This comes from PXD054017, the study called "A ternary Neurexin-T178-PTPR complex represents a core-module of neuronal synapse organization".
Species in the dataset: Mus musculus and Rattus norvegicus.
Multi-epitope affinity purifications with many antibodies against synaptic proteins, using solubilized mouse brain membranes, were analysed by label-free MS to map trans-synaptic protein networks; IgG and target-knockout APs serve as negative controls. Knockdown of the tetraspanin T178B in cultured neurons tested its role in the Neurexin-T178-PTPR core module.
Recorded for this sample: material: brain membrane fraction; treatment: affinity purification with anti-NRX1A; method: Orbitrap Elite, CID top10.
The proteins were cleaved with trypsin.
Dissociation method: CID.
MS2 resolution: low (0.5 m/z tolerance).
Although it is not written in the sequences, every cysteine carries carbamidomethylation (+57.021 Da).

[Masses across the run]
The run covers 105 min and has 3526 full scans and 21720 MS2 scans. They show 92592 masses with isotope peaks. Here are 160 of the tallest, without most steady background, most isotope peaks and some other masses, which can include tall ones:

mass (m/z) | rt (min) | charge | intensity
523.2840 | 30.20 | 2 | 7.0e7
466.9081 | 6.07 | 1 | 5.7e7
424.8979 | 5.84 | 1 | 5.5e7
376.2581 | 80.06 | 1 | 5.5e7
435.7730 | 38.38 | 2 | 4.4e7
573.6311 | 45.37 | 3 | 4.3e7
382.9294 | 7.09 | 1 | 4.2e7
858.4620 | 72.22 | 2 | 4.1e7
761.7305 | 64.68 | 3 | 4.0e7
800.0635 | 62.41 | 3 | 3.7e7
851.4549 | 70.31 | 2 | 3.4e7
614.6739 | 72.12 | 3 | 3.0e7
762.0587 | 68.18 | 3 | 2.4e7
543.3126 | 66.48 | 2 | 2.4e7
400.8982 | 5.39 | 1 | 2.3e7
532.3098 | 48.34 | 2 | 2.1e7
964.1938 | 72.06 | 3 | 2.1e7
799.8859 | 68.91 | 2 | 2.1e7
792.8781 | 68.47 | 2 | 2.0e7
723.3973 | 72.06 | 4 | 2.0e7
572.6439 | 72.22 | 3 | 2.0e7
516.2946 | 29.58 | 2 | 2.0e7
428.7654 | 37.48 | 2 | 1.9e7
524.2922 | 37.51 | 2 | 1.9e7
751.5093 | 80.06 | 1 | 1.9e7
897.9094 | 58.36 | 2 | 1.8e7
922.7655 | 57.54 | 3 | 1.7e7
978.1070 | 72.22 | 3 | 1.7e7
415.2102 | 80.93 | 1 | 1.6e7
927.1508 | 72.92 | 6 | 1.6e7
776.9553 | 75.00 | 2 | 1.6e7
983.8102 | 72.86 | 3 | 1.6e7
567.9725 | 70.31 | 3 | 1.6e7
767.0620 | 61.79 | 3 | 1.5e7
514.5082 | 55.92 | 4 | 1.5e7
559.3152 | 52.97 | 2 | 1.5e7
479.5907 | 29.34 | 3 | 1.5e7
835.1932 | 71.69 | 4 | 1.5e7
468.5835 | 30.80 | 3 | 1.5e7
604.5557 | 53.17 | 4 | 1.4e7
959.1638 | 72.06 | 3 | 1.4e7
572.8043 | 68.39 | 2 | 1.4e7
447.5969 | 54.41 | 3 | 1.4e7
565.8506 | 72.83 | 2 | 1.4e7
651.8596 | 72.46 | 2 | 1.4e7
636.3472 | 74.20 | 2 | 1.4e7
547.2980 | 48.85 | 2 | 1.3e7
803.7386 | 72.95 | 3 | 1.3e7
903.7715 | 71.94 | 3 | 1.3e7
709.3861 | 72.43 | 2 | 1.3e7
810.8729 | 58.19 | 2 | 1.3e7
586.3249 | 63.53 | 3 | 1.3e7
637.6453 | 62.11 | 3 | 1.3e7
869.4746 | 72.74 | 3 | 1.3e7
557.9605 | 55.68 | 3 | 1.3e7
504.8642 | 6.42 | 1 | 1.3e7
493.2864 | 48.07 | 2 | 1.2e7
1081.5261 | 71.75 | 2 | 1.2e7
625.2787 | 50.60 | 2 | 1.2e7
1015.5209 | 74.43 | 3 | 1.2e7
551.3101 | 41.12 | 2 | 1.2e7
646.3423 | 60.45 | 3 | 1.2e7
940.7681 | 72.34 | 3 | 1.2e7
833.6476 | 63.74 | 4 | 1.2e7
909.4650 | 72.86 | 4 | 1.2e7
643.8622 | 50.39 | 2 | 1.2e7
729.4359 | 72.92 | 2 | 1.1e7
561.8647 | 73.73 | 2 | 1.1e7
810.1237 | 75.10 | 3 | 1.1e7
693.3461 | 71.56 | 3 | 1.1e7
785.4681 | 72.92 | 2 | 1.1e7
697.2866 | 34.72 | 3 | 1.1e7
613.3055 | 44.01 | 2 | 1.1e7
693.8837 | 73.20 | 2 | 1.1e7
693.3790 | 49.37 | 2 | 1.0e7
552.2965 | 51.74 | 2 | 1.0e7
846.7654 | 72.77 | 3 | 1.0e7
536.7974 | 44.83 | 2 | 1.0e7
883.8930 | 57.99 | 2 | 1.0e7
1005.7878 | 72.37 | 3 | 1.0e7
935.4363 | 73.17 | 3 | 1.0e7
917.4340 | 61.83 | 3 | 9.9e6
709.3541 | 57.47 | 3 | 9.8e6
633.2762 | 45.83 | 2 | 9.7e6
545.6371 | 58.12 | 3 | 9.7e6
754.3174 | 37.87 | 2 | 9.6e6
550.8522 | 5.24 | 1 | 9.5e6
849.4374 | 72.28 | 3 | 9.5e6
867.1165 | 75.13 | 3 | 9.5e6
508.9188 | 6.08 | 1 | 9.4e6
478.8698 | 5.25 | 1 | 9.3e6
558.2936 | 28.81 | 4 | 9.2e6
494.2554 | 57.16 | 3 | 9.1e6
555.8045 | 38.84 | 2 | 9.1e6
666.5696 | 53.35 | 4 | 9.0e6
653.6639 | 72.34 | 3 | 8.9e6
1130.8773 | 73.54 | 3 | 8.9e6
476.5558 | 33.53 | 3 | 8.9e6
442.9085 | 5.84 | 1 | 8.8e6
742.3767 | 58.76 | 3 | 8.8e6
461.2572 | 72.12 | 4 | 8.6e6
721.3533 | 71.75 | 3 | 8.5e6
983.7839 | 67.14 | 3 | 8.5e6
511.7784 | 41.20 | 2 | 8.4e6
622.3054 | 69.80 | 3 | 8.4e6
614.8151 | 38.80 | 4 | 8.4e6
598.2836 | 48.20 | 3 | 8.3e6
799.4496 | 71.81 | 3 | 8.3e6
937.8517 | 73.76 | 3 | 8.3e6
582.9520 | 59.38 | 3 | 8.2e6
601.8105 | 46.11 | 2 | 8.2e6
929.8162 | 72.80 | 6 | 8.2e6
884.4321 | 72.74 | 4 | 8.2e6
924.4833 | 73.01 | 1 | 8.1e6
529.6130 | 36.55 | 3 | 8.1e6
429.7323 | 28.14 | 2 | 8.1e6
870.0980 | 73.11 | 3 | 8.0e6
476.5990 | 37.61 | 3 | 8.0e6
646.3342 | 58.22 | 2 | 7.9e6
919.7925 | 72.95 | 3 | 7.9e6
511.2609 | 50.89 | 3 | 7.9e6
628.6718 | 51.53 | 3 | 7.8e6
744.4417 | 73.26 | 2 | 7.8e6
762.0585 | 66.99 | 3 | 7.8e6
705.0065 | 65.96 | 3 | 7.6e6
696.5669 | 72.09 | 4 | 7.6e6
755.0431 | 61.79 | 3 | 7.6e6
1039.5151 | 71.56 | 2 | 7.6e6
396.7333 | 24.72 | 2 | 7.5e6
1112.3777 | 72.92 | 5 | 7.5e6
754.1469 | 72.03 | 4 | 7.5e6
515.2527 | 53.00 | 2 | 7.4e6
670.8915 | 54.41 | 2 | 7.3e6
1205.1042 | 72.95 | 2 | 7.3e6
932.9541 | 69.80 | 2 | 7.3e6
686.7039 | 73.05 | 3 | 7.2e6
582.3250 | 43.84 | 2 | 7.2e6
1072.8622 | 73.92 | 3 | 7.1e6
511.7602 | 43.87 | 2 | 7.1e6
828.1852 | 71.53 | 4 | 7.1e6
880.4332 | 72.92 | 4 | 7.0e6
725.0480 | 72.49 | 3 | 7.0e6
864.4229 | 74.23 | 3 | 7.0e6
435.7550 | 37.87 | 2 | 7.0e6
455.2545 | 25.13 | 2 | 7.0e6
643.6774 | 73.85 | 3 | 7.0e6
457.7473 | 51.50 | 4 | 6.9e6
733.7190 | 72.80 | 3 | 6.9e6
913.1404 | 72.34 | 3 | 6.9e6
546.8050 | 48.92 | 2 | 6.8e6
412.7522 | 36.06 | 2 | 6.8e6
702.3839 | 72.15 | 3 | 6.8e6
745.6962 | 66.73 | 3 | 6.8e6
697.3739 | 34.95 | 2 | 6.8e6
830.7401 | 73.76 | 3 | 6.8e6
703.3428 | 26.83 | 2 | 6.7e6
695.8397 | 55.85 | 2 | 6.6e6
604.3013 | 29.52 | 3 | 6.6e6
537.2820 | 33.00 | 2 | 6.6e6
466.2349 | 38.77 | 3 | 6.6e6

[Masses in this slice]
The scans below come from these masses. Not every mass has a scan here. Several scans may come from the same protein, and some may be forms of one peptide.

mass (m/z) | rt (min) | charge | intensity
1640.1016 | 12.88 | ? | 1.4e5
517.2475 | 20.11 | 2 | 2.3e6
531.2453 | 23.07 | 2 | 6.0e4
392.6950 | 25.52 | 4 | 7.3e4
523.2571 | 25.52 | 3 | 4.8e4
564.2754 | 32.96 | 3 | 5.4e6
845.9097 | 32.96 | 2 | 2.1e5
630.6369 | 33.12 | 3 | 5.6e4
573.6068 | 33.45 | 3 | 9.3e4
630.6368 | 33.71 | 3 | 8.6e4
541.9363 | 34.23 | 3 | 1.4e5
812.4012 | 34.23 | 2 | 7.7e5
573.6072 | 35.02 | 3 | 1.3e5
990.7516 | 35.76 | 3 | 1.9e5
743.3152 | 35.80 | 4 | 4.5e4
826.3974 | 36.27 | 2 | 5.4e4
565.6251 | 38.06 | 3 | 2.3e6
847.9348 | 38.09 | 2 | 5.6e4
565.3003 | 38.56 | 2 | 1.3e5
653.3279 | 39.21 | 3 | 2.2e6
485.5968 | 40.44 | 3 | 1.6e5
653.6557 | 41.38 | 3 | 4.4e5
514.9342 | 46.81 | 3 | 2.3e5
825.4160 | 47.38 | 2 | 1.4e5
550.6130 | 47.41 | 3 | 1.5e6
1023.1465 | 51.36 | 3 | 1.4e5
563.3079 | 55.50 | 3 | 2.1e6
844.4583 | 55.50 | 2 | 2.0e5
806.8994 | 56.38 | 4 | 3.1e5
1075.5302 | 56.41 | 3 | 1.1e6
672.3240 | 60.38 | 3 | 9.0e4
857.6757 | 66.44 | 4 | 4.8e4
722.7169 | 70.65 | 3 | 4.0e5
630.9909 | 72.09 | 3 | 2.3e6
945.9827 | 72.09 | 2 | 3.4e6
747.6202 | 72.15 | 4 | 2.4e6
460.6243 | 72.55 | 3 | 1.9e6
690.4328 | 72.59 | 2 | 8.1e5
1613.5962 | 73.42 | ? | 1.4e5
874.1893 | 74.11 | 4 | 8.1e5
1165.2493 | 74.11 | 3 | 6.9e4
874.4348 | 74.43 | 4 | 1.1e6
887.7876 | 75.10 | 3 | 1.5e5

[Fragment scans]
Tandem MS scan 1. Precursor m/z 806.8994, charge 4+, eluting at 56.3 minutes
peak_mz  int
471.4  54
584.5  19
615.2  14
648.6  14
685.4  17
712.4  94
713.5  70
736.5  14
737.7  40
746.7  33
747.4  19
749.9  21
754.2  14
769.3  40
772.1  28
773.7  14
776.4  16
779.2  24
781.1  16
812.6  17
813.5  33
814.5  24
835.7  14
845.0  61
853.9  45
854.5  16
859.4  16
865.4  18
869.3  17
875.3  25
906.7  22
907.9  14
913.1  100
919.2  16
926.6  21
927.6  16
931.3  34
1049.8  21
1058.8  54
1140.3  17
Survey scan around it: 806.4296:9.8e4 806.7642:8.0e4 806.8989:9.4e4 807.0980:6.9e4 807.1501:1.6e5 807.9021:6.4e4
Peak assignments: 471.4 y4, 584.5 y5, 685.4 y6, 845.0 y16++, 749.9 y21+++, 769.3 b16++, 931.3 b19++, 1058.8 b22++, 1140.3 b23++, 776.4 b9-H2O, 859.4 y8 or y25+++, 1049.8 b22-H2O++ or a12
Assignment: TSLGSGFGSPSVTDSRPLNPSAYSSSTLPAQR, high
Source protein: Plakophilin-4 (Pkp4, Q68FH0)

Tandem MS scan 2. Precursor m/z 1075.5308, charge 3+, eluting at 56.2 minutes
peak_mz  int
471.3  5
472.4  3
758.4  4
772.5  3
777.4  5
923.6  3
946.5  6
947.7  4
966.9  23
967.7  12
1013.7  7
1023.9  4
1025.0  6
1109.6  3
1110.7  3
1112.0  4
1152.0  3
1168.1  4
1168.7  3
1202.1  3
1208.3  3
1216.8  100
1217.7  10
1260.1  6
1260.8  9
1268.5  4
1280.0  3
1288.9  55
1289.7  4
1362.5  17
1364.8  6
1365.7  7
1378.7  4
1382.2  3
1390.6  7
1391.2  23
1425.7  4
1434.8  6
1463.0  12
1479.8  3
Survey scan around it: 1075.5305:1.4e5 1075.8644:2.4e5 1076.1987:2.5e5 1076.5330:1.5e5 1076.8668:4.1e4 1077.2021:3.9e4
Peak assignments: 471.3 y4, 772.5 y7, 946.5 y9, 1109.6 y10, 1364.8 y13, 966.9 y18++, 1362.5 b15-H2O, 947.7 y9 13C, 1110.7 y10 13C, 1365.7 y13 13C
Assignment: TSLGSGFGSPSVTDSRPLNPSAYSSSTLPAQR, high
Source protein: Plakophilin-4 (Pkp4, Q68FH0)

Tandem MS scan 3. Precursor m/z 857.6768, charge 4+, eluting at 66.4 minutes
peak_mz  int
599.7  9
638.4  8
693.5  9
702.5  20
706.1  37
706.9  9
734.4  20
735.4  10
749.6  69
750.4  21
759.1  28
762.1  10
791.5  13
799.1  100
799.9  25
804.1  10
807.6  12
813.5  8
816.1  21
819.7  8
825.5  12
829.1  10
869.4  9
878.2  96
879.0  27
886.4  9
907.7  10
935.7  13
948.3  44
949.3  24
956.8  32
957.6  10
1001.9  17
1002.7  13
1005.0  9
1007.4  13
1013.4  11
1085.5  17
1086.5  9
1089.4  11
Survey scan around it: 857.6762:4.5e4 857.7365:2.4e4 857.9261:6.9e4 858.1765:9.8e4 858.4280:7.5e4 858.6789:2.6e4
Peak assignments: 734.4 y6, 948.3 y8, 1085.5 y9, 749.6 y13++, 799.1 y14++, 878.2 y16++, 956.8 y17++, 1013.4 y18++, 1089.4 b10, 702.5 b13++, 759.1 b14++, 706.1 y12++ or b20+++, 735.4 y6 13C, 949.3 y8 13C, 1086.5 y9 13C
Assignment: SSYASQHSQLGQELR(cit)SAVSPDLHITPIYEGR, very low
Source protein: Plakophilin-4 (Pkp4, Q68FH0), if the peptide is right

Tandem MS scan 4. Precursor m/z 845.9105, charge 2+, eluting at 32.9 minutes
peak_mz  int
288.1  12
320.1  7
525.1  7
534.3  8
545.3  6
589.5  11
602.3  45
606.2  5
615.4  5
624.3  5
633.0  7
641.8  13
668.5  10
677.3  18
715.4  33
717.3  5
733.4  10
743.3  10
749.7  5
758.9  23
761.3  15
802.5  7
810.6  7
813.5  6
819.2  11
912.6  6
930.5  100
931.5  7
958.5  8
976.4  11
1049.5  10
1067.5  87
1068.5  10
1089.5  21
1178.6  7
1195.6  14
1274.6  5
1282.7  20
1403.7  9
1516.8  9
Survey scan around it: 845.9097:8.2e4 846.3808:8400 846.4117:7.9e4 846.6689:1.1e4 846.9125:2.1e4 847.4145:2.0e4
Peak assignments: 288.1 y2, 545.3 y4, 602.3 y5, 715.4 y6, 930.5 y8, 1067.5 y9, 534.3 y9++, 1195.6 y10, 1282.7 y11, 641.8 y11++, 677.3 y12++, 1516.8 y13, 802.5 y14++, 624.3 b6, 761.3 b7, 976.4 b9, 1089.5 b10, 1274.6 b12, 1403.7 b13, 912.6 y8-H2O, 1049.5 y9-H2O, 1178.6 y10-NH3, 589.5 y10-H2O++, 633.0 y11-H2O++, 668.5 y12-H2O++, 320.1 b3-H2O, 606.2 b6-H2O, 743.3 b7-H2O, 958.5 b9-H2O, 733.4 a7, 758.9 y13++ or b14++, 931.5 y8 13C, 1068.5 y9 13C
Assignment: SSYASQHSQLGQELR, very high
Source protein: Plakophilin-4 (Pkp4, Q68FH0)

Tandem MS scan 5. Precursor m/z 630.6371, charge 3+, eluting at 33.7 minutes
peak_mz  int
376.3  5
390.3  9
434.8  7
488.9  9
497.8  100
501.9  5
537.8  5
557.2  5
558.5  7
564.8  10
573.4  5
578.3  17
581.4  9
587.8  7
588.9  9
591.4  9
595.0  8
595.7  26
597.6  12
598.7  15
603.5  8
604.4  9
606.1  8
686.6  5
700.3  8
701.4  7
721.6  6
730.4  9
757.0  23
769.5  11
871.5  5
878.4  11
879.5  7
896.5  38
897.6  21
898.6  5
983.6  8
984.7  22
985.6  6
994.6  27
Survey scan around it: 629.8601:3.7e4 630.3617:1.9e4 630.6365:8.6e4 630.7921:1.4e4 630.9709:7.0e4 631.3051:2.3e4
Peak assignments: 769.5 y6, 994.6 y8, 595.7 y10++, 730.4 y13++, 700.3 b7, 896.5 b9, 390.3 b8-H2O++, 878.4 b9-H2O
Assignment: QTSNPN(deam)GPVPQYQTTTR, moderate
Source protein: Plakophilin-4 (Pkp4, Q68FH0), if the peptide is right

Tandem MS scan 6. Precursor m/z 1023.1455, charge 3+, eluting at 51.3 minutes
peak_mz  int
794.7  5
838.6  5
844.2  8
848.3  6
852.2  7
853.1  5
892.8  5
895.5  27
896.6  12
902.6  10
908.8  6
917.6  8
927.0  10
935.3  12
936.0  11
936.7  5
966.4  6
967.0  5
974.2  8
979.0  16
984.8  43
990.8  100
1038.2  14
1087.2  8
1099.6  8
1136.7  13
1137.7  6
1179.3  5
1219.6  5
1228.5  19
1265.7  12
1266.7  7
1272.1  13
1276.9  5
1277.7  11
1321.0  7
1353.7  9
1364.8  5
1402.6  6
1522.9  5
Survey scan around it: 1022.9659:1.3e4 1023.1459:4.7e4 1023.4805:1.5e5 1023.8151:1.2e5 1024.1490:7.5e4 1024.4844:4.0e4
Peak assignments: 838.6 y7, 895.5 y8, 1136.7 y10, 1265.7 y11, 1364.8 y12, 1522.9 y14, 936.0 y17++, 1321.0 y23++, 935.3 y24+++, 966.4 b16++, 1087.2 b18++, 927.0 y17-H2O++, 1219.6 y21-H2O++, 1272.1 y23-H3PO4++, 1099.6 b9-H3PO4, 917.6 b16-H3PO4++, 974.2 b17-H3PO4++, 1038.2 b18-H3PO4++, 1228.5 y21++ or y22-H3PO4++, 990.8 precursor-H3PO4+++, 896.6 y8 13C, 1137.7 y10 13C, 1266.7 y11 13C
Assignment: TYYSPVYRS(ph)PNHGTVELQGSQTALYR, moderate / TYYS(ph)PVYRSPNHGTVELQGSQTALYR, very low
Same sequence; the site is what is uncertain.
Source protein: Plakophilin-4 (Pkp4, Q68FH0)

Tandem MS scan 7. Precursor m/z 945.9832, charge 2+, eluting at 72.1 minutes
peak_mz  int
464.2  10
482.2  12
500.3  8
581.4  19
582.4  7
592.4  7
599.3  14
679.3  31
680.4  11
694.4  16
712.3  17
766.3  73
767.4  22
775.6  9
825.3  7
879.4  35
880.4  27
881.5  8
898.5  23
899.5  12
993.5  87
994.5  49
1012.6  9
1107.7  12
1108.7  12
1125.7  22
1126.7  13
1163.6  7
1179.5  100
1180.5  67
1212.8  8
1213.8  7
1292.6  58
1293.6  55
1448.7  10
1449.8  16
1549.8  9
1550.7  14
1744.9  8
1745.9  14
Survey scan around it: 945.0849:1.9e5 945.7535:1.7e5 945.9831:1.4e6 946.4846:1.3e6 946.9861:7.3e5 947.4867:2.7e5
Peak assignments: 592.4 y5, 679.3 y6, 766.3 y7, 879.4 y8, 993.5 y9, 1179.5 y10, 1292.6 y11, 1448.7 y13, 1549.8 y14, 775.6 y14++, 825.3 y15++, 500.3 b5, 599.3 b6, 712.3 b7, 898.5 b8, 1012.6 b9, 1125.7 b10, 1212.8 b11, 1744.9 b16, 482.2 b5-H2O, 694.4 b7-H2O, 1107.7 b10-H2O, 581.4 b6-H2O or y10-H2O++, 680.4 y6 13C, 767.4 y7 13C, 899.5 b8 13C, 994.5 y9 13C, 1126.7 b10 13C, 1180.5 y10 13C, 1213.8 b11 13C, 1293.6 y11 13C
Assignment: ELVTGVLWNLSSCDAVK, very high
Source protein: Plakophilin-4 (Pkp4, Q68FH0)

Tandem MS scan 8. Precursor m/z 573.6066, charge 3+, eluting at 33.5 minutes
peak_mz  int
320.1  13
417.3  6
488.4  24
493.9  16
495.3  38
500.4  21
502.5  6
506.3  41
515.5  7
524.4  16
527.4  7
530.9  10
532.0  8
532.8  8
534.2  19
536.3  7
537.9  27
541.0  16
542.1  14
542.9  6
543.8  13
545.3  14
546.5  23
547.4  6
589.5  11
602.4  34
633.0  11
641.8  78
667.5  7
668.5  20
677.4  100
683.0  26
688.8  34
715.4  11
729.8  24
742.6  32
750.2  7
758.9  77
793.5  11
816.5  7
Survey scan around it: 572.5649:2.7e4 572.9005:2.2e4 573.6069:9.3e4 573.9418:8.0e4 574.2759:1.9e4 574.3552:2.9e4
Peak assignments: 417.3 y3, 545.3 y4, 602.4 y5, 715.4 y6, 534.2 y9++, 641.8 y11++, 677.4 y12++, 758.9 y13++, 816.5 y14++, 524.4 b5, 527.4 y4-H2O, 633.0 y11-H2O++, 668.5 y12-H2O++, 493.9 b9-H2O++, 506.3 b5-H2O or y13+++
Assignment: SS(fo)YASQHSQLGQELR, low / (fo)-SSYASQHSQLGQELR, very low / S(fo)SYASQHSQLGQELR, very low
Same sequence; the site is what is uncertain.
Source protein: Plakophilin-4 (Pkp4, Q68FH0)

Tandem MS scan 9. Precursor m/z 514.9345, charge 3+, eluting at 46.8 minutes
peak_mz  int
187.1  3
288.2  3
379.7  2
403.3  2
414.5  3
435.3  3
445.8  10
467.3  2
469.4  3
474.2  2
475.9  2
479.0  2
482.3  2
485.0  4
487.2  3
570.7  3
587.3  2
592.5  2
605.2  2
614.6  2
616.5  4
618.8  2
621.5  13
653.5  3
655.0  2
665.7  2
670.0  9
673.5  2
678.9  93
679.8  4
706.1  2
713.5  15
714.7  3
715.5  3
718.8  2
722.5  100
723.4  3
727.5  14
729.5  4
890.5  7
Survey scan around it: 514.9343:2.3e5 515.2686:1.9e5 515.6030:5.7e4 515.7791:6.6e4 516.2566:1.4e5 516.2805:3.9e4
Peak assignments: 288.2 y2, 890.5 y7, 445.8 y7++, 570.7 y9++, 621.5 y10++, 678.9 y11++, 722.5 y12++, 187.1 b2, 653.5 b6, 670.0 y11-H2O++, 713.5 y12-H2O++
Assignment: VSDTIHPNN(deam)YLIR, moderate / VSDTIHPN(deam)NYLIR, very low
Same sequence; the site is what is uncertain.
Source protein: Plakophilin-4 (Pkp4, Q68FH0)

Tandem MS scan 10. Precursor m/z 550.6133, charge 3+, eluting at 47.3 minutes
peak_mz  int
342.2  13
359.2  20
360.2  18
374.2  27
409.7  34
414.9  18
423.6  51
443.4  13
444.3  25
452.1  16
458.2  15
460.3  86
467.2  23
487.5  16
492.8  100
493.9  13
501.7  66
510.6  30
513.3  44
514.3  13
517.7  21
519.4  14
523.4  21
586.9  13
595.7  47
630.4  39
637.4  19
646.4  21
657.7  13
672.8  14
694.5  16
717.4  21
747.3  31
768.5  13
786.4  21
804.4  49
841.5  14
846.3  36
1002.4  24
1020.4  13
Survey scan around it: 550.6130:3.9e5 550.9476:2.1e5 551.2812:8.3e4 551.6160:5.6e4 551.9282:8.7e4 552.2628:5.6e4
Peak assignments: 359.2 y3, 460.3 y4, 630.4 y6, 717.4 y7, 804.4 y8, 452.1 y9++, 694.5 y13++, 747.3 b6, 374.2 b6++, 846.3 b7, 423.6 b7++, 467.2 b8++, 1020.4 b9, 510.6 b9++, 595.7 b11++, 646.4 b12++, 342.2 y3-NH3, 786.4 y8-H2O, 458.2 b8-H2O++, 1002.4 b9-H2O, 586.9 b11-H2O++, 672.8 b13-H2O++, 637.4 y12++ or b12-H2O++
Assignment: M(ox)DNDRVVSSVATALR, very high
Source protein: Plakophilin-4 (Pkp4, Q68FH0)

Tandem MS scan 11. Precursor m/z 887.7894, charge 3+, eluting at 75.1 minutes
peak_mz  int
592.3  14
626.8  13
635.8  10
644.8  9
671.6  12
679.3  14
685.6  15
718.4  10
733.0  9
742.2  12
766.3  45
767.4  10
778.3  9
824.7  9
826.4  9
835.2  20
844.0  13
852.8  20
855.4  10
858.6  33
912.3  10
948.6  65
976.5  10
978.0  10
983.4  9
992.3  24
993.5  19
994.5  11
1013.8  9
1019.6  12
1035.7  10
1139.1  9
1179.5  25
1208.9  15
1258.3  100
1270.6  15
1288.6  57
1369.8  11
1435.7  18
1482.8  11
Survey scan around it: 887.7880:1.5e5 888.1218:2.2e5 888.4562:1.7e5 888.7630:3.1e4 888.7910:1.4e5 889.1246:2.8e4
Compared with scan 7, this peptide measures about 770.39 Da heavier. The peaks in common include that scan's y5, y6, y7, y9 and y10. Moved by the same mass: scan 7's b5 to 1270.6 (b12 here), b6 to 1369.8 (b13 here), b7 to 1482.8 (b14 here).
Peak assignments: 592.3 y5, 679.3 y6, 766.3 y7, 993.5 y9, 1179.5 y10, 1270.6 b12, 635.8 b12++, 1369.8 b13, 685.6 b13++, 1482.8 b14, 742.2 b14++, 835.2 b15++, 948.6 b17++, 992.3 b18++, 1035.7 b19++, 1208.9 b22++, 1258.3 b23++, 626.8 b12-H2O++, 733.0 b14-H2O++, 826.4 b15-NH3++ or b15-H2O++, 767.4 y7 13C, 994.5 y9 13C
Assignment: SIDAEVRELVTGVLWNLSSCDAVK, high
Source protein: Plakophilin-4 (Pkp4, Q68FH0)

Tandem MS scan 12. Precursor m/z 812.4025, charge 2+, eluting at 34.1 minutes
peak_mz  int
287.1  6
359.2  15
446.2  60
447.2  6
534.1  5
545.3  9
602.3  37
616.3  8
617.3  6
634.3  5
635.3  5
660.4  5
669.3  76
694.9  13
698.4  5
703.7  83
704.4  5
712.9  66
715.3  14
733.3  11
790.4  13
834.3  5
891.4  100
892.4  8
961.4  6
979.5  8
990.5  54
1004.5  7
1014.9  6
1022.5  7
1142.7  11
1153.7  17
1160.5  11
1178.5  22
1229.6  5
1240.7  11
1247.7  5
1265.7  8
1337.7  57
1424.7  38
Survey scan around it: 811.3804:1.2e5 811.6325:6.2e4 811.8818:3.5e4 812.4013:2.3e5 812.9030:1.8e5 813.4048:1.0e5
Peak assignments: 359.2 y3, 446.2 y4, 545.3 y5, 602.3 y6, 790.4 y8, 891.4 y9, 990.5 y10, 1153.7 y11, 1240.7 y12, 1337.7 y13, 669.3 y13++, 1424.7 y14, 712.9 y14++, 287.1 b3, 634.3 b6, 733.3 b7, 834.3 b8, 1022.5 b10, 1178.5 b12, 1265.7 b13, 660.4 y13-H2O++, 616.3 b6-H2O, 715.3 b7-H2O, 1004.5 b10-H2O, 1160.5 b12-H2O, 447.2 y4 13C, 892.4 y9 13C
Assignment: AQSPSYVTSTGVSPSR, very high
Source protein: Plakophilin-4 (Pkp4, Q68FH0)

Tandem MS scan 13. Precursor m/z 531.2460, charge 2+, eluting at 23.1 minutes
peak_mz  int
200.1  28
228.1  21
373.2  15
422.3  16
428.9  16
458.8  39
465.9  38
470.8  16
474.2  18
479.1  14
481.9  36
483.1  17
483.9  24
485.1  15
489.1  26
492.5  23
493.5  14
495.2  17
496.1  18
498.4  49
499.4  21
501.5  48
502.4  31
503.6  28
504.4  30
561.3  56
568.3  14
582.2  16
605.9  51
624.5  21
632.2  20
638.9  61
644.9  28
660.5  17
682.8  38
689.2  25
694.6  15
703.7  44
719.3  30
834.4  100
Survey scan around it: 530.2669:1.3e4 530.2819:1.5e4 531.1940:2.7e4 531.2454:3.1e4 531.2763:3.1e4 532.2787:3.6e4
Peak assignments: 561.3 y5, 632.2 y6, 719.3 y7, 834.4 y8, 474.2 y9++, 228.1 b2, 200.1 a2
Assignment: NLS(fo)SAGEEAR, high
Source protein: Plakophilin-4 (Pkp4, Q68FH0)

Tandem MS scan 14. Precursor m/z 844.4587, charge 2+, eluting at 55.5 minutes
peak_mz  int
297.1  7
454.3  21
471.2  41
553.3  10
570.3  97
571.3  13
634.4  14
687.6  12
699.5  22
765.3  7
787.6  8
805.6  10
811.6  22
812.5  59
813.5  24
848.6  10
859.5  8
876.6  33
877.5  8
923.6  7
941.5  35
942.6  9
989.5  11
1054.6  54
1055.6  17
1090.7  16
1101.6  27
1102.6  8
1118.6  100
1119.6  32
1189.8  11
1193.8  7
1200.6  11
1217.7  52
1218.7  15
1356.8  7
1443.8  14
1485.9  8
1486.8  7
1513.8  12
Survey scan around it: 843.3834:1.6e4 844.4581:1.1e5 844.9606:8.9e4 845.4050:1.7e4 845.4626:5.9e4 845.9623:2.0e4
Peak assignments: 471.2 y4, 570.3 y5, 699.5 y6, 812.5 y7, 941.5 y8, 1054.6 y9, 687.6 y11++, 787.6 y13++, 634.4 b5, 876.6 b7, 989.5 b8, 1118.6 b9, 1217.7 b10, 1513.8 b13, 454.3 y4-NH3, 553.3 y5-NH3, 923.6 y8-H2O, 1193.8 y10-NH3, 1356.8 y11-NH3, 1443.8 y12-NH3, 297.1 b3-H2O, 859.5 b7-NH3, 1101.6 b9-NH3, 1200.6 b10-NH3, 848.6 a7, 1090.7 a9, 1189.8 a10, 1485.9 a13, 571.3 y5 13C, 813.5 y7 13C, 877.5 b7 13C, 942.6 y8 13C, 1055.6 y9 13C, 1102.6 b9-NH3 13C, 1119.6 b9 13C, 1218.7 b10 13C
Assignment: NLSYRLELEVPQAR, very high
Source protein: Plakophilin-4 (Pkp4, Q68FH0)

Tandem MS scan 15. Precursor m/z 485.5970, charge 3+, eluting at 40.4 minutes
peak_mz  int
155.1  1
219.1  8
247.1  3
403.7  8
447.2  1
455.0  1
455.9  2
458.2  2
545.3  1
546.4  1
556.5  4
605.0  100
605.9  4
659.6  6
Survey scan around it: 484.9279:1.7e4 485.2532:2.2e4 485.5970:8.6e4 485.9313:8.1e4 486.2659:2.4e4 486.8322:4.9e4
Peak assignments: 556.5 y10++, 605.0 y11++, 403.7 y11+++, 247.1 b2, 219.1 a2
Assignment: M(ox)VPPRPDSLTGLR, low
Source protein: Plakophilin-4 (Pkp4, Q68FH0), if the peptide is right

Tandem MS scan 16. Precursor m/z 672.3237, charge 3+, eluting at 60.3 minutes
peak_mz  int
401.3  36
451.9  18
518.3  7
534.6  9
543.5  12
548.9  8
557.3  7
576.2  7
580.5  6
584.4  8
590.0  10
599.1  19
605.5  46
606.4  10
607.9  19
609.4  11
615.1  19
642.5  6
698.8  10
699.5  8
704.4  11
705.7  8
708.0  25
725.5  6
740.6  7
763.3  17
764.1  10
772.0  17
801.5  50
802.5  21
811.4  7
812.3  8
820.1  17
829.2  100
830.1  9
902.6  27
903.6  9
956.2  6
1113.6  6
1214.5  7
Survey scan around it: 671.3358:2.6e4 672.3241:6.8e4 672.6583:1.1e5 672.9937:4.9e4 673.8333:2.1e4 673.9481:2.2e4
Peak assignments: 518.3 y4, 605.5 y5, 704.4 y6, 801.5 y7, 401.3 y7++, 902.6 y8, 451.9 y8++, 708.0 y12++, 772.0 y13++, 829.2 y14++, 615.1 y15+++, 1113.6 b9, 557.3 b9++, 1214.5 b10, 607.9 b10++, 820.1 y14-H2O++, 599.1 b10-H2O++, 606.4 y5 13C, 802.5 y7 13C, 903.6 y8 13C
Assignment: DGWNQN(deam)HFITPVSTLER, high / DGWNQ(deam)NHFITPVSTLER, very low
Same sequence; the site is what is uncertain.
Source protein: Plakophilin-4 (Pkp4, Q68FH0)

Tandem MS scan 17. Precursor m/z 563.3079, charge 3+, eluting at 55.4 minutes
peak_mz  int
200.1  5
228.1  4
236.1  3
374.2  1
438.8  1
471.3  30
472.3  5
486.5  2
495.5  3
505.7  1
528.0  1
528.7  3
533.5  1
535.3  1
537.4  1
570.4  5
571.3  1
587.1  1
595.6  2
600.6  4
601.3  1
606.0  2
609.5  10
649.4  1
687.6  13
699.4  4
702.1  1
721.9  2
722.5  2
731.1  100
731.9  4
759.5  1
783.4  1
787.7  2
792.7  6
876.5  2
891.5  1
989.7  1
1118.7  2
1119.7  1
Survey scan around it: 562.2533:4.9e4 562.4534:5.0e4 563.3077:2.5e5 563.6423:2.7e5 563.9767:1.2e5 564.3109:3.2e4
The same neutral mass as scan 14, at another charge and at about the same time. Shared peaks include that scan's b9, y4, y5, y6 and y11++.
Peak assignments: 471.3 y4, 236.1 y4++, 570.4 y5, 699.4 y6, 687.6 y11++, 731.1 y12++, 495.5 b8++, 1118.7 b9, 609.5 b10++, 486.5 b8-H2O++, 200.1 a2, 472.3 y4 13C, 571.3 y5 13C, 1119.7 b9 13C
Assignment: NLSYRLELEVPQAR, very high
Source protein: Plakophilin-4 (Pkp4, Q68FH0)

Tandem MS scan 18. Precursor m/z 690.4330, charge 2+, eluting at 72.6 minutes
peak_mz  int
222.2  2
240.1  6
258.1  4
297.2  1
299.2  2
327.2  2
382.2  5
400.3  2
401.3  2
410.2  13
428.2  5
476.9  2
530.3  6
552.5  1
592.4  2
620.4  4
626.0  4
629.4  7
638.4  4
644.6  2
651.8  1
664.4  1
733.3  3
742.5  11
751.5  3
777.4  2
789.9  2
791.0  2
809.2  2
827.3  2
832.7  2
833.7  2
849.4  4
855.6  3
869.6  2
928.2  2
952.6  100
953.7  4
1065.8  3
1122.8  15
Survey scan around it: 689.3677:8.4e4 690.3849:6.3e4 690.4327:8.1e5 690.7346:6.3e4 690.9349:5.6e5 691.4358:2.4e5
Peak assignments: 530.3 y4, 629.4 y5, 742.5 y6, 855.6 y7, 952.6 y8, 1065.8 y9, 1122.8 y10, 626.0 y11++, 258.1 b2, 428.2 b4, 638.4 b6, 751.5 b7, 240.1 b2-H2O, 297.2 b3-H2O, 410.2 b4-H2O, 620.4 b6-H2O, 733.3 b7-H2O, 953.7 y8 13C
Assignment: EKGLPILVELLR, very high
Source protein: Plakophilin-4 (Pkp4, Q68FH0) (or a close relative)

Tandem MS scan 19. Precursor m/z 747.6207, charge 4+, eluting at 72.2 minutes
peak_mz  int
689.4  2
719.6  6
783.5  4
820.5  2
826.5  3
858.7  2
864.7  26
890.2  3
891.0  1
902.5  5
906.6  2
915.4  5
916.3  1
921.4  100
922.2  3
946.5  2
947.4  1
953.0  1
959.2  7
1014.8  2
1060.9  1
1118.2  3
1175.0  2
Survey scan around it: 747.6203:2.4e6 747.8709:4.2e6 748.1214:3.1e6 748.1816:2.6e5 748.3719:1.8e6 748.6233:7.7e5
Peak assignments: 890.2 y16++, 1118.2 y20++, 783.5 y21+++, 826.5 y22+++, 864.7 y23+++, 921.4 y25+++
Assignment: LLGLNELDDLLGKESPSKDSEPSCWGK, high
Source protein: Plakophilin-4 (Pkp4, Q68FH0)

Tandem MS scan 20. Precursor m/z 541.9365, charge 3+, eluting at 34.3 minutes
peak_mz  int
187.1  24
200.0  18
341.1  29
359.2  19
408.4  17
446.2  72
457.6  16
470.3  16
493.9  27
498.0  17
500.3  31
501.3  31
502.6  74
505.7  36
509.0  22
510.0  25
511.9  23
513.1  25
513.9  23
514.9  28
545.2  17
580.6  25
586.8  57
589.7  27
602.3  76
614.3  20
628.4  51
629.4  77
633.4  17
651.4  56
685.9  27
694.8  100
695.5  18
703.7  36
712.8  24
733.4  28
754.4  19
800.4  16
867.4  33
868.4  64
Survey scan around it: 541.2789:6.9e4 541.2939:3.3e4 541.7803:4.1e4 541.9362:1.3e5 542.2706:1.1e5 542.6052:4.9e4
The same neutral mass as scan 12, in a different charge state and at about the same time. Shared peaks include that scan's b7, y3, y4, y5, y6 and y14++.
Peak assignments: 359.2 y3, 446.2 y4, 545.2 y5, 602.3 y6, 712.8 y14++, 200.0 b2, 733.4 b7, 511.9 b10++, 589.7 b12++, 633.4 b13++, 341.1 y3-H2O
Assignment: AQSPSYVTSTGVSPSR, high
Source protein: Plakophilin-4 (Pkp4, Q68FH0)

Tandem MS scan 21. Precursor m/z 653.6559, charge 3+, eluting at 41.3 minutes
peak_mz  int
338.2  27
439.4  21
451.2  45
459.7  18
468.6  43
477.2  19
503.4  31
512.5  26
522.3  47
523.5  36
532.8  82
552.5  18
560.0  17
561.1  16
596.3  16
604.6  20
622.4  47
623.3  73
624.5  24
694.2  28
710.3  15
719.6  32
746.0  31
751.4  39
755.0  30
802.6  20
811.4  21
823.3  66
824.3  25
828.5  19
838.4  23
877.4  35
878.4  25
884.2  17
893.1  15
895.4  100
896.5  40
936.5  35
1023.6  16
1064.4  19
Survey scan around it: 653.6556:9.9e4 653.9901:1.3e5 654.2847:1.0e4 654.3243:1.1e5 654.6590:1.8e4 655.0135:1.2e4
Peak assignments: 338.2 y2, 451.2 y3, 522.3 y4, 623.3 y5, 751.4 y6, 838.4 y7, 895.4 y8, 1023.6 y9, 512.5 y9++, 694.2 b7, 823.3 b8, 468.6 b9++, 1064.4 b10, 532.8 b10++, 604.6 b12++, 719.6 b14++, 755.0 b15++, 811.4 b16++, 893.1 b17++, 560.0 y10-H2O++, 477.2 b5-NH3, 459.7 b9-H2O++, 552.5 b11-H2O++, 710.3 b14-H2O++, 746.0 b15-H2O++, 802.6 b16-H2O++, 596.3 b12-NH3++ or b12-H2O++, 936.5 y17++ or b9, 624.5 y5 13C, 824.3 b8 13C, 896.5 y8 13C
Assignment: SPN(deam)HGTVELQGSQTALYR, high
Source protein: Plakophilin-4 (Pkp4, Q68FH0)

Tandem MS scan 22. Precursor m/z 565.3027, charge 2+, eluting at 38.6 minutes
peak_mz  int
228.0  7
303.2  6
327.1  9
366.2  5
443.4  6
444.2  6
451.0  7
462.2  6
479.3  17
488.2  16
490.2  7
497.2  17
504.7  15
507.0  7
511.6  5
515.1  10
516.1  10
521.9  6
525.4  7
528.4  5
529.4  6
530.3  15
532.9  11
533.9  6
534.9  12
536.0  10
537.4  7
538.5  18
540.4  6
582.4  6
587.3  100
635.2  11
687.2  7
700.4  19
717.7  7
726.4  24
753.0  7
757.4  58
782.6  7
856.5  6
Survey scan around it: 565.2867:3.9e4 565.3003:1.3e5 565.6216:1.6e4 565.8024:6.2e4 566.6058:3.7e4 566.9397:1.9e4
Peak assignments: 303.2 y2, 530.3 y4, 587.3 y5, 700.4 y6, 757.4 y7, 856.5 y8, 515.1 y10++, 525.4 b6-H2O
Assignment: TGS(fo)VGIGNLQR, low / (fo)-TGSVGIGNLQR, very low / T(fo)GSVGIGNLQR, very low
Same sequence; the site is what is uncertain.
Source protein: Plakophilin-4 (Pkp4, Q68FH0)

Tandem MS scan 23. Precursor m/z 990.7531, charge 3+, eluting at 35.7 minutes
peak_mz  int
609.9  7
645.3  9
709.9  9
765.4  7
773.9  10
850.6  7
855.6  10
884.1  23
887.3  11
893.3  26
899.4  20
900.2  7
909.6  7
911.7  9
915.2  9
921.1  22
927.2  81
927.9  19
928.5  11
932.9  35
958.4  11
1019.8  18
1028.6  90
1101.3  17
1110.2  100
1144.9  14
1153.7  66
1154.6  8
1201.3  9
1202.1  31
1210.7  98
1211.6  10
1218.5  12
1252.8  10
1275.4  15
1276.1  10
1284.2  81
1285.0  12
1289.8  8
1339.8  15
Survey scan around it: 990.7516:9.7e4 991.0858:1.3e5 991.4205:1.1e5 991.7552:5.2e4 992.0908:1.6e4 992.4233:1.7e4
Peak assignments: 1218.5 y11, 609.9 y11++, 1289.8 y12, 645.3 y12++, 709.9 y13++, 773.9 y14++, 855.6 y15++, 884.1 y16++, 927.9 y17++, 1028.6 y19++, 1110.2 y20++, 1153.7 y21++, 1210.7 y22++, 1284.2 y23++, 899.4 y24+++, 932.9 y25+++, 915.2 b8, 909.6 y8-H2O, 887.3 a8
Assignment: SSTQM(ox)NSYSDSGYQEAGSFHNSQTVNK, high
Source protein: Plakophilin-4 (Pkp4, Q68FH0)

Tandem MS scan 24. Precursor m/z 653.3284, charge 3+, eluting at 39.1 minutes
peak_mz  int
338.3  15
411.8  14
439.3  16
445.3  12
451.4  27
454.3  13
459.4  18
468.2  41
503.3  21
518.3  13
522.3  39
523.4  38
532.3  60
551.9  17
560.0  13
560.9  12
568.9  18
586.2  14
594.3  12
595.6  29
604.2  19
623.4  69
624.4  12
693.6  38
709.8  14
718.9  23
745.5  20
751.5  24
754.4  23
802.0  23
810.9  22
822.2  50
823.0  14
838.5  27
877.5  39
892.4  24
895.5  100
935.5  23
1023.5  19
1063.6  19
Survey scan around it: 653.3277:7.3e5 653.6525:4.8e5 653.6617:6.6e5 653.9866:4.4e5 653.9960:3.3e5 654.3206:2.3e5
Relative to scan 21, this peptide measures about 0.98 Da lighter. Recurring here: scan 21's y2, y3, y4, y5, y6, y7, y8 and y9.
Peak assignments: 338.3 y2, 451.4 y3, 522.3 y4, 623.4 y5, 751.5 y6, 838.5 y7, 895.5 y8, 1023.5 y9, 568.9 y10++, 594.3 b6, 411.8 b8++, 935.5 b9, 468.2 b9++, 1063.6 b10, 532.3 b10++, 604.2 b12++, 718.9 b14++, 754.4 b15++, 810.9 b16++, 892.4 b17++, 877.5 y8-H2O, 560.0 y10-H2O++, 459.4 b9-H2O++, 551.9 b11-H2O++, 595.6 b12-H2O++, 745.5 b15-H2O++, 802.0 b16-H2O++, 624.4 y5 13C
Assignment: SPNHGTVELQGSQTALYR, very high
Source protein: Plakophilin-4 (Pkp4, Q68FH0)

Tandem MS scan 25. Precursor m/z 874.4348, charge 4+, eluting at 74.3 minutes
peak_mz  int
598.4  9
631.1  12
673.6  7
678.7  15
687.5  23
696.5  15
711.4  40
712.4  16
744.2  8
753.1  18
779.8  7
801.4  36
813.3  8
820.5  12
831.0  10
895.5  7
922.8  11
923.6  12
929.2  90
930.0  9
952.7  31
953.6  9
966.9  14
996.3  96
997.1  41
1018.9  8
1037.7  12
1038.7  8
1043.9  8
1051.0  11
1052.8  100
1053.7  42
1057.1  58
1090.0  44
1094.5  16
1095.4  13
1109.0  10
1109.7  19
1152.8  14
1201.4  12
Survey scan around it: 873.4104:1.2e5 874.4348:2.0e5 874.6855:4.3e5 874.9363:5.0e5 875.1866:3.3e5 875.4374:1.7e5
Peak assignments: 813.3 y7, 779.8 y14++, 952.7 y17++, 996.3 y18++, 1052.8 y19++, 1109.0 y20++, 1152.8 y21++, 1201.4 y22++, 801.4 y22+++, 929.2 y27+++, 598.4 b5, 711.4 b6, 1037.7 b10, 1094.5 b11, 696.5 b14++, 753.1 b15++, 1018.9 b20++ or y29+++, 1090.0 b22++ or y31+++, 712.4 b6 13C, 1038.7 b10 13C, 1095.4 b11 13C
Assignment: DLVNRLPGGN(deam)GPSILSDETVAAICCALHEVTSK, low / DLVN(deam)RLPGGNGPSILSDETVAAICCALHEVTSK, very low
Same sequence; the site is what is uncertain.
Source protein: Plakophilin-4 (Pkp4, Q68FH0), if the peptide is right

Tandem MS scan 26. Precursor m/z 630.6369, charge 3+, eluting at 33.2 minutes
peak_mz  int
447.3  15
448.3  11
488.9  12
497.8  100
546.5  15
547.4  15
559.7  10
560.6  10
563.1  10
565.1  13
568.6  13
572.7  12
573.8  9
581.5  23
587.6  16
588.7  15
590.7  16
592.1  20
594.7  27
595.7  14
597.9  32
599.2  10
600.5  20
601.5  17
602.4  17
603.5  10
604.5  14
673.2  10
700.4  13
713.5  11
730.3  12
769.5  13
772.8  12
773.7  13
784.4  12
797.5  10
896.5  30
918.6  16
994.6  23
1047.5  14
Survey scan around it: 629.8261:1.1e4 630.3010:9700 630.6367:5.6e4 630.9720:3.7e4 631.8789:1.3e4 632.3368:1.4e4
Peak assignments: 769.5 y6, 994.6 y8, 497.8 y8++, 547.4 y9++, 730.3 y13++, 700.4 b7, 797.5 b8, 896.5 b9
Assignment: QTSNPN(deam)GPVPQYQTTTR, moderate
Source protein: Plakophilin-4 (Pkp4, Q68FH0), if the peptide is right

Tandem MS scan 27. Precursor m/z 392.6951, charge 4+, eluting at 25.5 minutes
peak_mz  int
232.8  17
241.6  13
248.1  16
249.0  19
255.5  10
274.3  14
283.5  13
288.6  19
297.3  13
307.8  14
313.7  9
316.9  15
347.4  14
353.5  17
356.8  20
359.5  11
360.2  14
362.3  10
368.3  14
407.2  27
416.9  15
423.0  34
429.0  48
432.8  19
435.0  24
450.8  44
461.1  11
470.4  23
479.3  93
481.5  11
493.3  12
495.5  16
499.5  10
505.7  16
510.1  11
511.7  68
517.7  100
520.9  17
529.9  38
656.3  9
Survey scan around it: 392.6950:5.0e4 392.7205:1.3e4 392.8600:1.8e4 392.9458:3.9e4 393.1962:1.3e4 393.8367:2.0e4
Peak assignments: 274.3 y2, 407.2 y7++, 450.8 y8++, 479.3 y9++, 429.0 b8++, 248.1 b2-H2O, 493.3 y4-NH3 or b4-NH3, 510.1 b4 or y4, 529.9 y10++ or b10++
Assignment: QHPFTGSTSN(deam)HVVR, high
Source protein: Plakophilin-4 (Pkp4, Q68FH0)

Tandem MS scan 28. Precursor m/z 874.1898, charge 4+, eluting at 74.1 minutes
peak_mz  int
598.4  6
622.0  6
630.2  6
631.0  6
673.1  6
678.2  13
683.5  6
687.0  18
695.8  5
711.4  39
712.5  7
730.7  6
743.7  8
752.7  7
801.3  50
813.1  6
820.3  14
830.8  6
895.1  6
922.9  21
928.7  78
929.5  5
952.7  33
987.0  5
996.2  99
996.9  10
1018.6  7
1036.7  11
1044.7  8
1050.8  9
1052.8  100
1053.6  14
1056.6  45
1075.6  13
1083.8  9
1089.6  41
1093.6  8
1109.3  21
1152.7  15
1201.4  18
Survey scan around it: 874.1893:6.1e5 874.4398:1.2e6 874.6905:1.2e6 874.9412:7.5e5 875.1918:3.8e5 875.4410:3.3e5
Peak assignments: 1044.7 y9, 730.7 y13++, 830.8 y15++, 895.1 y16++, 952.7 y17++, 996.2 y18++, 1052.8 y19++, 1109.3 y20++, 1152.7 y21++, 1201.4 y22++, 801.3 y22+++, 820.3 y23+++, 928.7 y27+++, 1056.6 y30+++, 598.4 b5, 711.4 b6, 1036.7 b10, 1093.6 b11, 752.7 b15++, 1075.6 b11-H2O, 712.5 b6 13C
Assignment: DLVNRLPGGNGPSILSDETVAAICCALHEVTSK, very high
Source protein: Plakophilin-4 (Pkp4, Q68FH0)

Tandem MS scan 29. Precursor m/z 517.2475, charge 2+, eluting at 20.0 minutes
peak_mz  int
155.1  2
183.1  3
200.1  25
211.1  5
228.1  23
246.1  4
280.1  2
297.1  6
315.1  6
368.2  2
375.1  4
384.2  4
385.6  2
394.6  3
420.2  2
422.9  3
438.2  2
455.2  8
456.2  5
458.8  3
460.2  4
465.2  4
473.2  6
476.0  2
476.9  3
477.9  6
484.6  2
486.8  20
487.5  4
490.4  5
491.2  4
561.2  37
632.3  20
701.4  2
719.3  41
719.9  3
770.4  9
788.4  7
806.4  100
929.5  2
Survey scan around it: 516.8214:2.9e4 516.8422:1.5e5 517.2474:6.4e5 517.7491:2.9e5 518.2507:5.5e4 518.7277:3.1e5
Relative to scan 13, the neutral mass is about 28.00 Da lighter. Recurring here: that scan's b2, y5, y6 and y7. Moved by the same mass, divided by the ion's charge: that scan's y8 to 806.4, y9++ to 460.2.
Peak assignments: 246.1 y2, 375.1 y3, 561.2 y5, 632.3 y6, 719.3 y7, 806.4 y8, 460.2 y9++, 228.1 b2, 315.1 b3, 473.2 b5, 701.4 y7-H2O, 211.1 b2-NH3, 297.1 b3-H2O, 384.2 b4-H2O, 455.2 b5-H2O, 770.4 b8-H2O, 200.1 a2
Assignment: NLSSAGEEAR, very high
Source protein: Plakophilin-4 (Pkp4, Q68FH0)

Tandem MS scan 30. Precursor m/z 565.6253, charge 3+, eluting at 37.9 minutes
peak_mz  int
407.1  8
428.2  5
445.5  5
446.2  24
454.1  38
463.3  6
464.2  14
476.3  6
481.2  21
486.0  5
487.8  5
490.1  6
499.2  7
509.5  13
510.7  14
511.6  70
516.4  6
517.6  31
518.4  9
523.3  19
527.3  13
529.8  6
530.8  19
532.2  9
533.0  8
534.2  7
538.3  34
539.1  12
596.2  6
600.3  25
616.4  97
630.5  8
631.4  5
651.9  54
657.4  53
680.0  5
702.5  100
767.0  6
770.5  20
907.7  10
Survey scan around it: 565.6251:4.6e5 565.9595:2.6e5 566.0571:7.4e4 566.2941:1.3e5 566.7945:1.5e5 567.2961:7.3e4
Peak assignments: 600.3 y5, 657.4 y6, 770.5 y7, 907.7 y8, 616.4 y11++, 651.9 y12++, 702.5 y13++, 464.2 b5, 463.3 b9++, 509.5 y9-H2O++, 767.0 y14-H2O++, 446.2 b5-H2O, 510.7 b10-H2O++
Assignment: SGM(ox)TAVPQHLGPSLQR, very high
Source protein: Plakophilin-4 (Pkp4, Q68FH0)

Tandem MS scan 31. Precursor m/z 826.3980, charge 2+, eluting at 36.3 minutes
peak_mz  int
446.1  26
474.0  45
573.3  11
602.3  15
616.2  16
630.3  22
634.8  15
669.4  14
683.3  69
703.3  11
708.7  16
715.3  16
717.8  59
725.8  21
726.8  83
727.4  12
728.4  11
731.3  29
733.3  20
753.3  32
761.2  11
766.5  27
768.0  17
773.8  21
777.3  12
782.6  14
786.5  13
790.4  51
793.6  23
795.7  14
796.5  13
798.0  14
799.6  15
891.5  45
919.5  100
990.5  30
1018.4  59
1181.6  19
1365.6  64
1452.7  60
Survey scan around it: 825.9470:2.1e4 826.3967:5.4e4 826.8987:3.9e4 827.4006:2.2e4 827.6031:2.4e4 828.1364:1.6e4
Peak assignments: 446.1 y4, 602.3 y6, 703.3 y7, 790.4 y8, 919.5 y9, 1018.4 y10, 1181.6 y11, 634.8 y12++, 1365.6 y13, 683.3 y13++, 1452.7 y14, 726.8 y14++, 733.3 b7, 616.2 b6-H2O, 715.3 b7-H2O
Assignment: AQSPSYVT(fo)STGVSPSR, low / AQSPSYVTSTGVS(fo)PSR, very low / AQSPSYVTSTGVSPS(fo)R, very low
Same sequence; the site is what is uncertain.
Source protein: Plakophilin-4 (Pkp4, Q68FH0)

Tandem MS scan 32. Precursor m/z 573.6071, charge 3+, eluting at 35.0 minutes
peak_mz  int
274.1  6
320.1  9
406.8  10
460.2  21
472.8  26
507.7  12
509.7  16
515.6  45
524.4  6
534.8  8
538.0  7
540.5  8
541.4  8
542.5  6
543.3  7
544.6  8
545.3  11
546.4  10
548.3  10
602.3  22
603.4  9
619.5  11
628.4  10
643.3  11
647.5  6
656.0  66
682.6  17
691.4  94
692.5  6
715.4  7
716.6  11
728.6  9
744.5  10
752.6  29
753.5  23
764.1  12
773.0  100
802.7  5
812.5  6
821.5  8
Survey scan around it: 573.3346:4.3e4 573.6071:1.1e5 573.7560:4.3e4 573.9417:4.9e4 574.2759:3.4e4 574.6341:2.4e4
Compared with scan 4, this peptide measures about 27.99 Da heavier. The peaks in common include that scan's y4, y5 and y6. Shifted by that mass, divided by the ion's charge: scan 4's y9++ to 548.3, y11++ to 656.0, y12++ to 691.4.
Peak assignments: 545.3 y4, 602.3 y5, 715.4 y6, 548.3 y9++, 656.0 y11++, 691.4 y12++, 515.6 y13+++, 716.6 b13++, 682.6 y12-H2O++, 320.1 b3-H2O, 764.1 b14-H2O++ or y13-H2O++, 773.0 y13++ or b14++, 603.4 y5 13C
Assignment: SSYASQHS(fo)QLGQELR, low / SSYAS(fo)QHSQLGQELR, very low
Same sequence; the site is what is uncertain.
Source protein: Plakophilin-4 (Pkp4, Q68FH0)

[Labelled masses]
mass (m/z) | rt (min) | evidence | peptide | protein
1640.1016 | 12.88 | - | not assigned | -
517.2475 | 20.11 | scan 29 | NLSSAGEEAR | Pkp4
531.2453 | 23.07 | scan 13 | NLS(fo)SAGEEAR | Pkp4
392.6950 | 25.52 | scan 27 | QHPFTGSTSN(deam)HVVR | Pkp4
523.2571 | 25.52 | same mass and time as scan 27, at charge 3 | QHPFTGSTSN(deam)HVVR | Pkp4
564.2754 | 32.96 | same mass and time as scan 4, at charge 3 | SSYASQHSQLGQELR | Pkp4
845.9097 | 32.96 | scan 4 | SSYASQHSQLGQELR | Pkp4
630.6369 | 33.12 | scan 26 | QTSNPN(deam)GPVPQYQTTTR (uncertain) | Pkp4, if the peptide is right
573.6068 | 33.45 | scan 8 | SS(fo)YASQHSQLGQELR (site uncertain) | Pkp4
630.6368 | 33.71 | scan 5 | QTSNPN(deam)GPVPQYQTTTR (uncertain) | Pkp4, if the peptide is right
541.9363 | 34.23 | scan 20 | AQSPSYVTSTGVSPSR | Pkp4
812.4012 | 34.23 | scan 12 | AQSPSYVTSTGVSPSR | Pkp4
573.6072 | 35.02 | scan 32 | SSYASQHS(fo)QLGQELR (site uncertain) | Pkp4
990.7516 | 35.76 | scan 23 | SSTQM(ox)NSYSDSGYQEAGSFHNSQTVNK | Pkp4
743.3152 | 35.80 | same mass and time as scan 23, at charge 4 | SSTQM(ox)NSYSDSGYQEAGSFHNSQTVNK | Pkp4
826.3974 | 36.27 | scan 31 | AQSPSYVT(fo)STGVSPSR (site uncertain) | Pkp4
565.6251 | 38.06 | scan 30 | SGM(ox)TAVPQHLGPSLQR | Pkp4
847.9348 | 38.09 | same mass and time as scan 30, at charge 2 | SGM(ox)TAVPQHLGPSLQR | Pkp4
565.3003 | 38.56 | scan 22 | TGS(fo)VGIGNLQR (site uncertain) | Pkp4
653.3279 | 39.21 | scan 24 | SPNHGTVELQGSQTALYR | Pkp4
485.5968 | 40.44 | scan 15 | M(ox)VPPRPDSLTGLR (uncertain) | Pkp4, if the peptide is right
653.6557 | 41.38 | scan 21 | SPN(deam)HGTVELQGSQTALYR | Pkp4
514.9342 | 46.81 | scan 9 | VSDTIHPNN(deam)YLIR (site uncertain) | Pkp4
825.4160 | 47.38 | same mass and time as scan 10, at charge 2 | M(ox)DNDRVVSSVATALR | Pkp4
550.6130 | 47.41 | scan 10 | M(ox)DNDRVVSSVATALR | Pkp4
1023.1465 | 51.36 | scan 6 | TYYSPVYRS(ph)PNHGTVELQGSQTALYR (site uncertain) | Pkp4
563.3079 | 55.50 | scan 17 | NLSYRLELEVPQAR | Pkp4
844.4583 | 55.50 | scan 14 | NLSYRLELEVPQAR | Pkp4
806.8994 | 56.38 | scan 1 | TSLGSGFGSPSVTDSRPLNPSAYSSSTLPAQR | Pkp4
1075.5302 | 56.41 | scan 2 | TSLGSGFGSPSVTDSRPLNPSAYSSSTLPAQR | Pkp4
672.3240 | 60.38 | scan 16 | DGWNQN(deam)HFITPVSTLER (site uncertain) | Pkp4
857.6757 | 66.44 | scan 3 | SSYASQHSQLGQELR(cit)SAVSPDLHITPIYEGR (only a guess) | Pkp4, if the peptide is right
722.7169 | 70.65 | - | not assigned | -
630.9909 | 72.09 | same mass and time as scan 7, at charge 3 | ELVTGVLWNLSSCDAVK | Pkp4
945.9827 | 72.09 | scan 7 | ELVTGVLWNLSSCDAVK | Pkp4
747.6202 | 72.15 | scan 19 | LLGLNELDDLLGKESPSKDSEPSCWGK | Pkp4
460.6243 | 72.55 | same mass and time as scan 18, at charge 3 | EKGLPILVELLR | Pkp4 (or a close relative)
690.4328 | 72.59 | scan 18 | EKGLPILVELLR | Pkp4 (or a close relative)
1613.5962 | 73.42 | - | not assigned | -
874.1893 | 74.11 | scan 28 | DLVNRLPGGNGPSILSDETVAAICCALHEVTSK | Pkp4
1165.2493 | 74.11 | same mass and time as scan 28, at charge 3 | DLVNRLPGGNGPSILSDETVAAICCALHEVTSK | Pkp4
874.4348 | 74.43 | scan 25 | DLVNRLPGGN(deam)GPSILSDETVAAICCALHEVTSK (uncertain) | Pkp4, if the peptide is right
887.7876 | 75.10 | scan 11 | SIDAEVRELVTGVLWNLSSCDAVK | Pkp4

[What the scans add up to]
- Scans 1, 2, 4, 6, 7, 8, 9, 10, 11, 12, 13, 14, 16, 17, 18, 19, 20, 21, 22, 23, 24, 27, 28, 29, 30, 31 and 32: 19 peptides of Plakophilin-4 (Pkp4, Q68FH0). These scans cover residues 105-117, 145-171, 176-189, 218-233, 238-269, 340-355, 387-401, 418-454, 625-648, 698-707, 747-787, 870-896, 915-947 and 1003-1019 of its 1190 residues. 1 of the peptides could also come from a close relative. Scans 3, 5, 15, 25 and 26 may belong here too.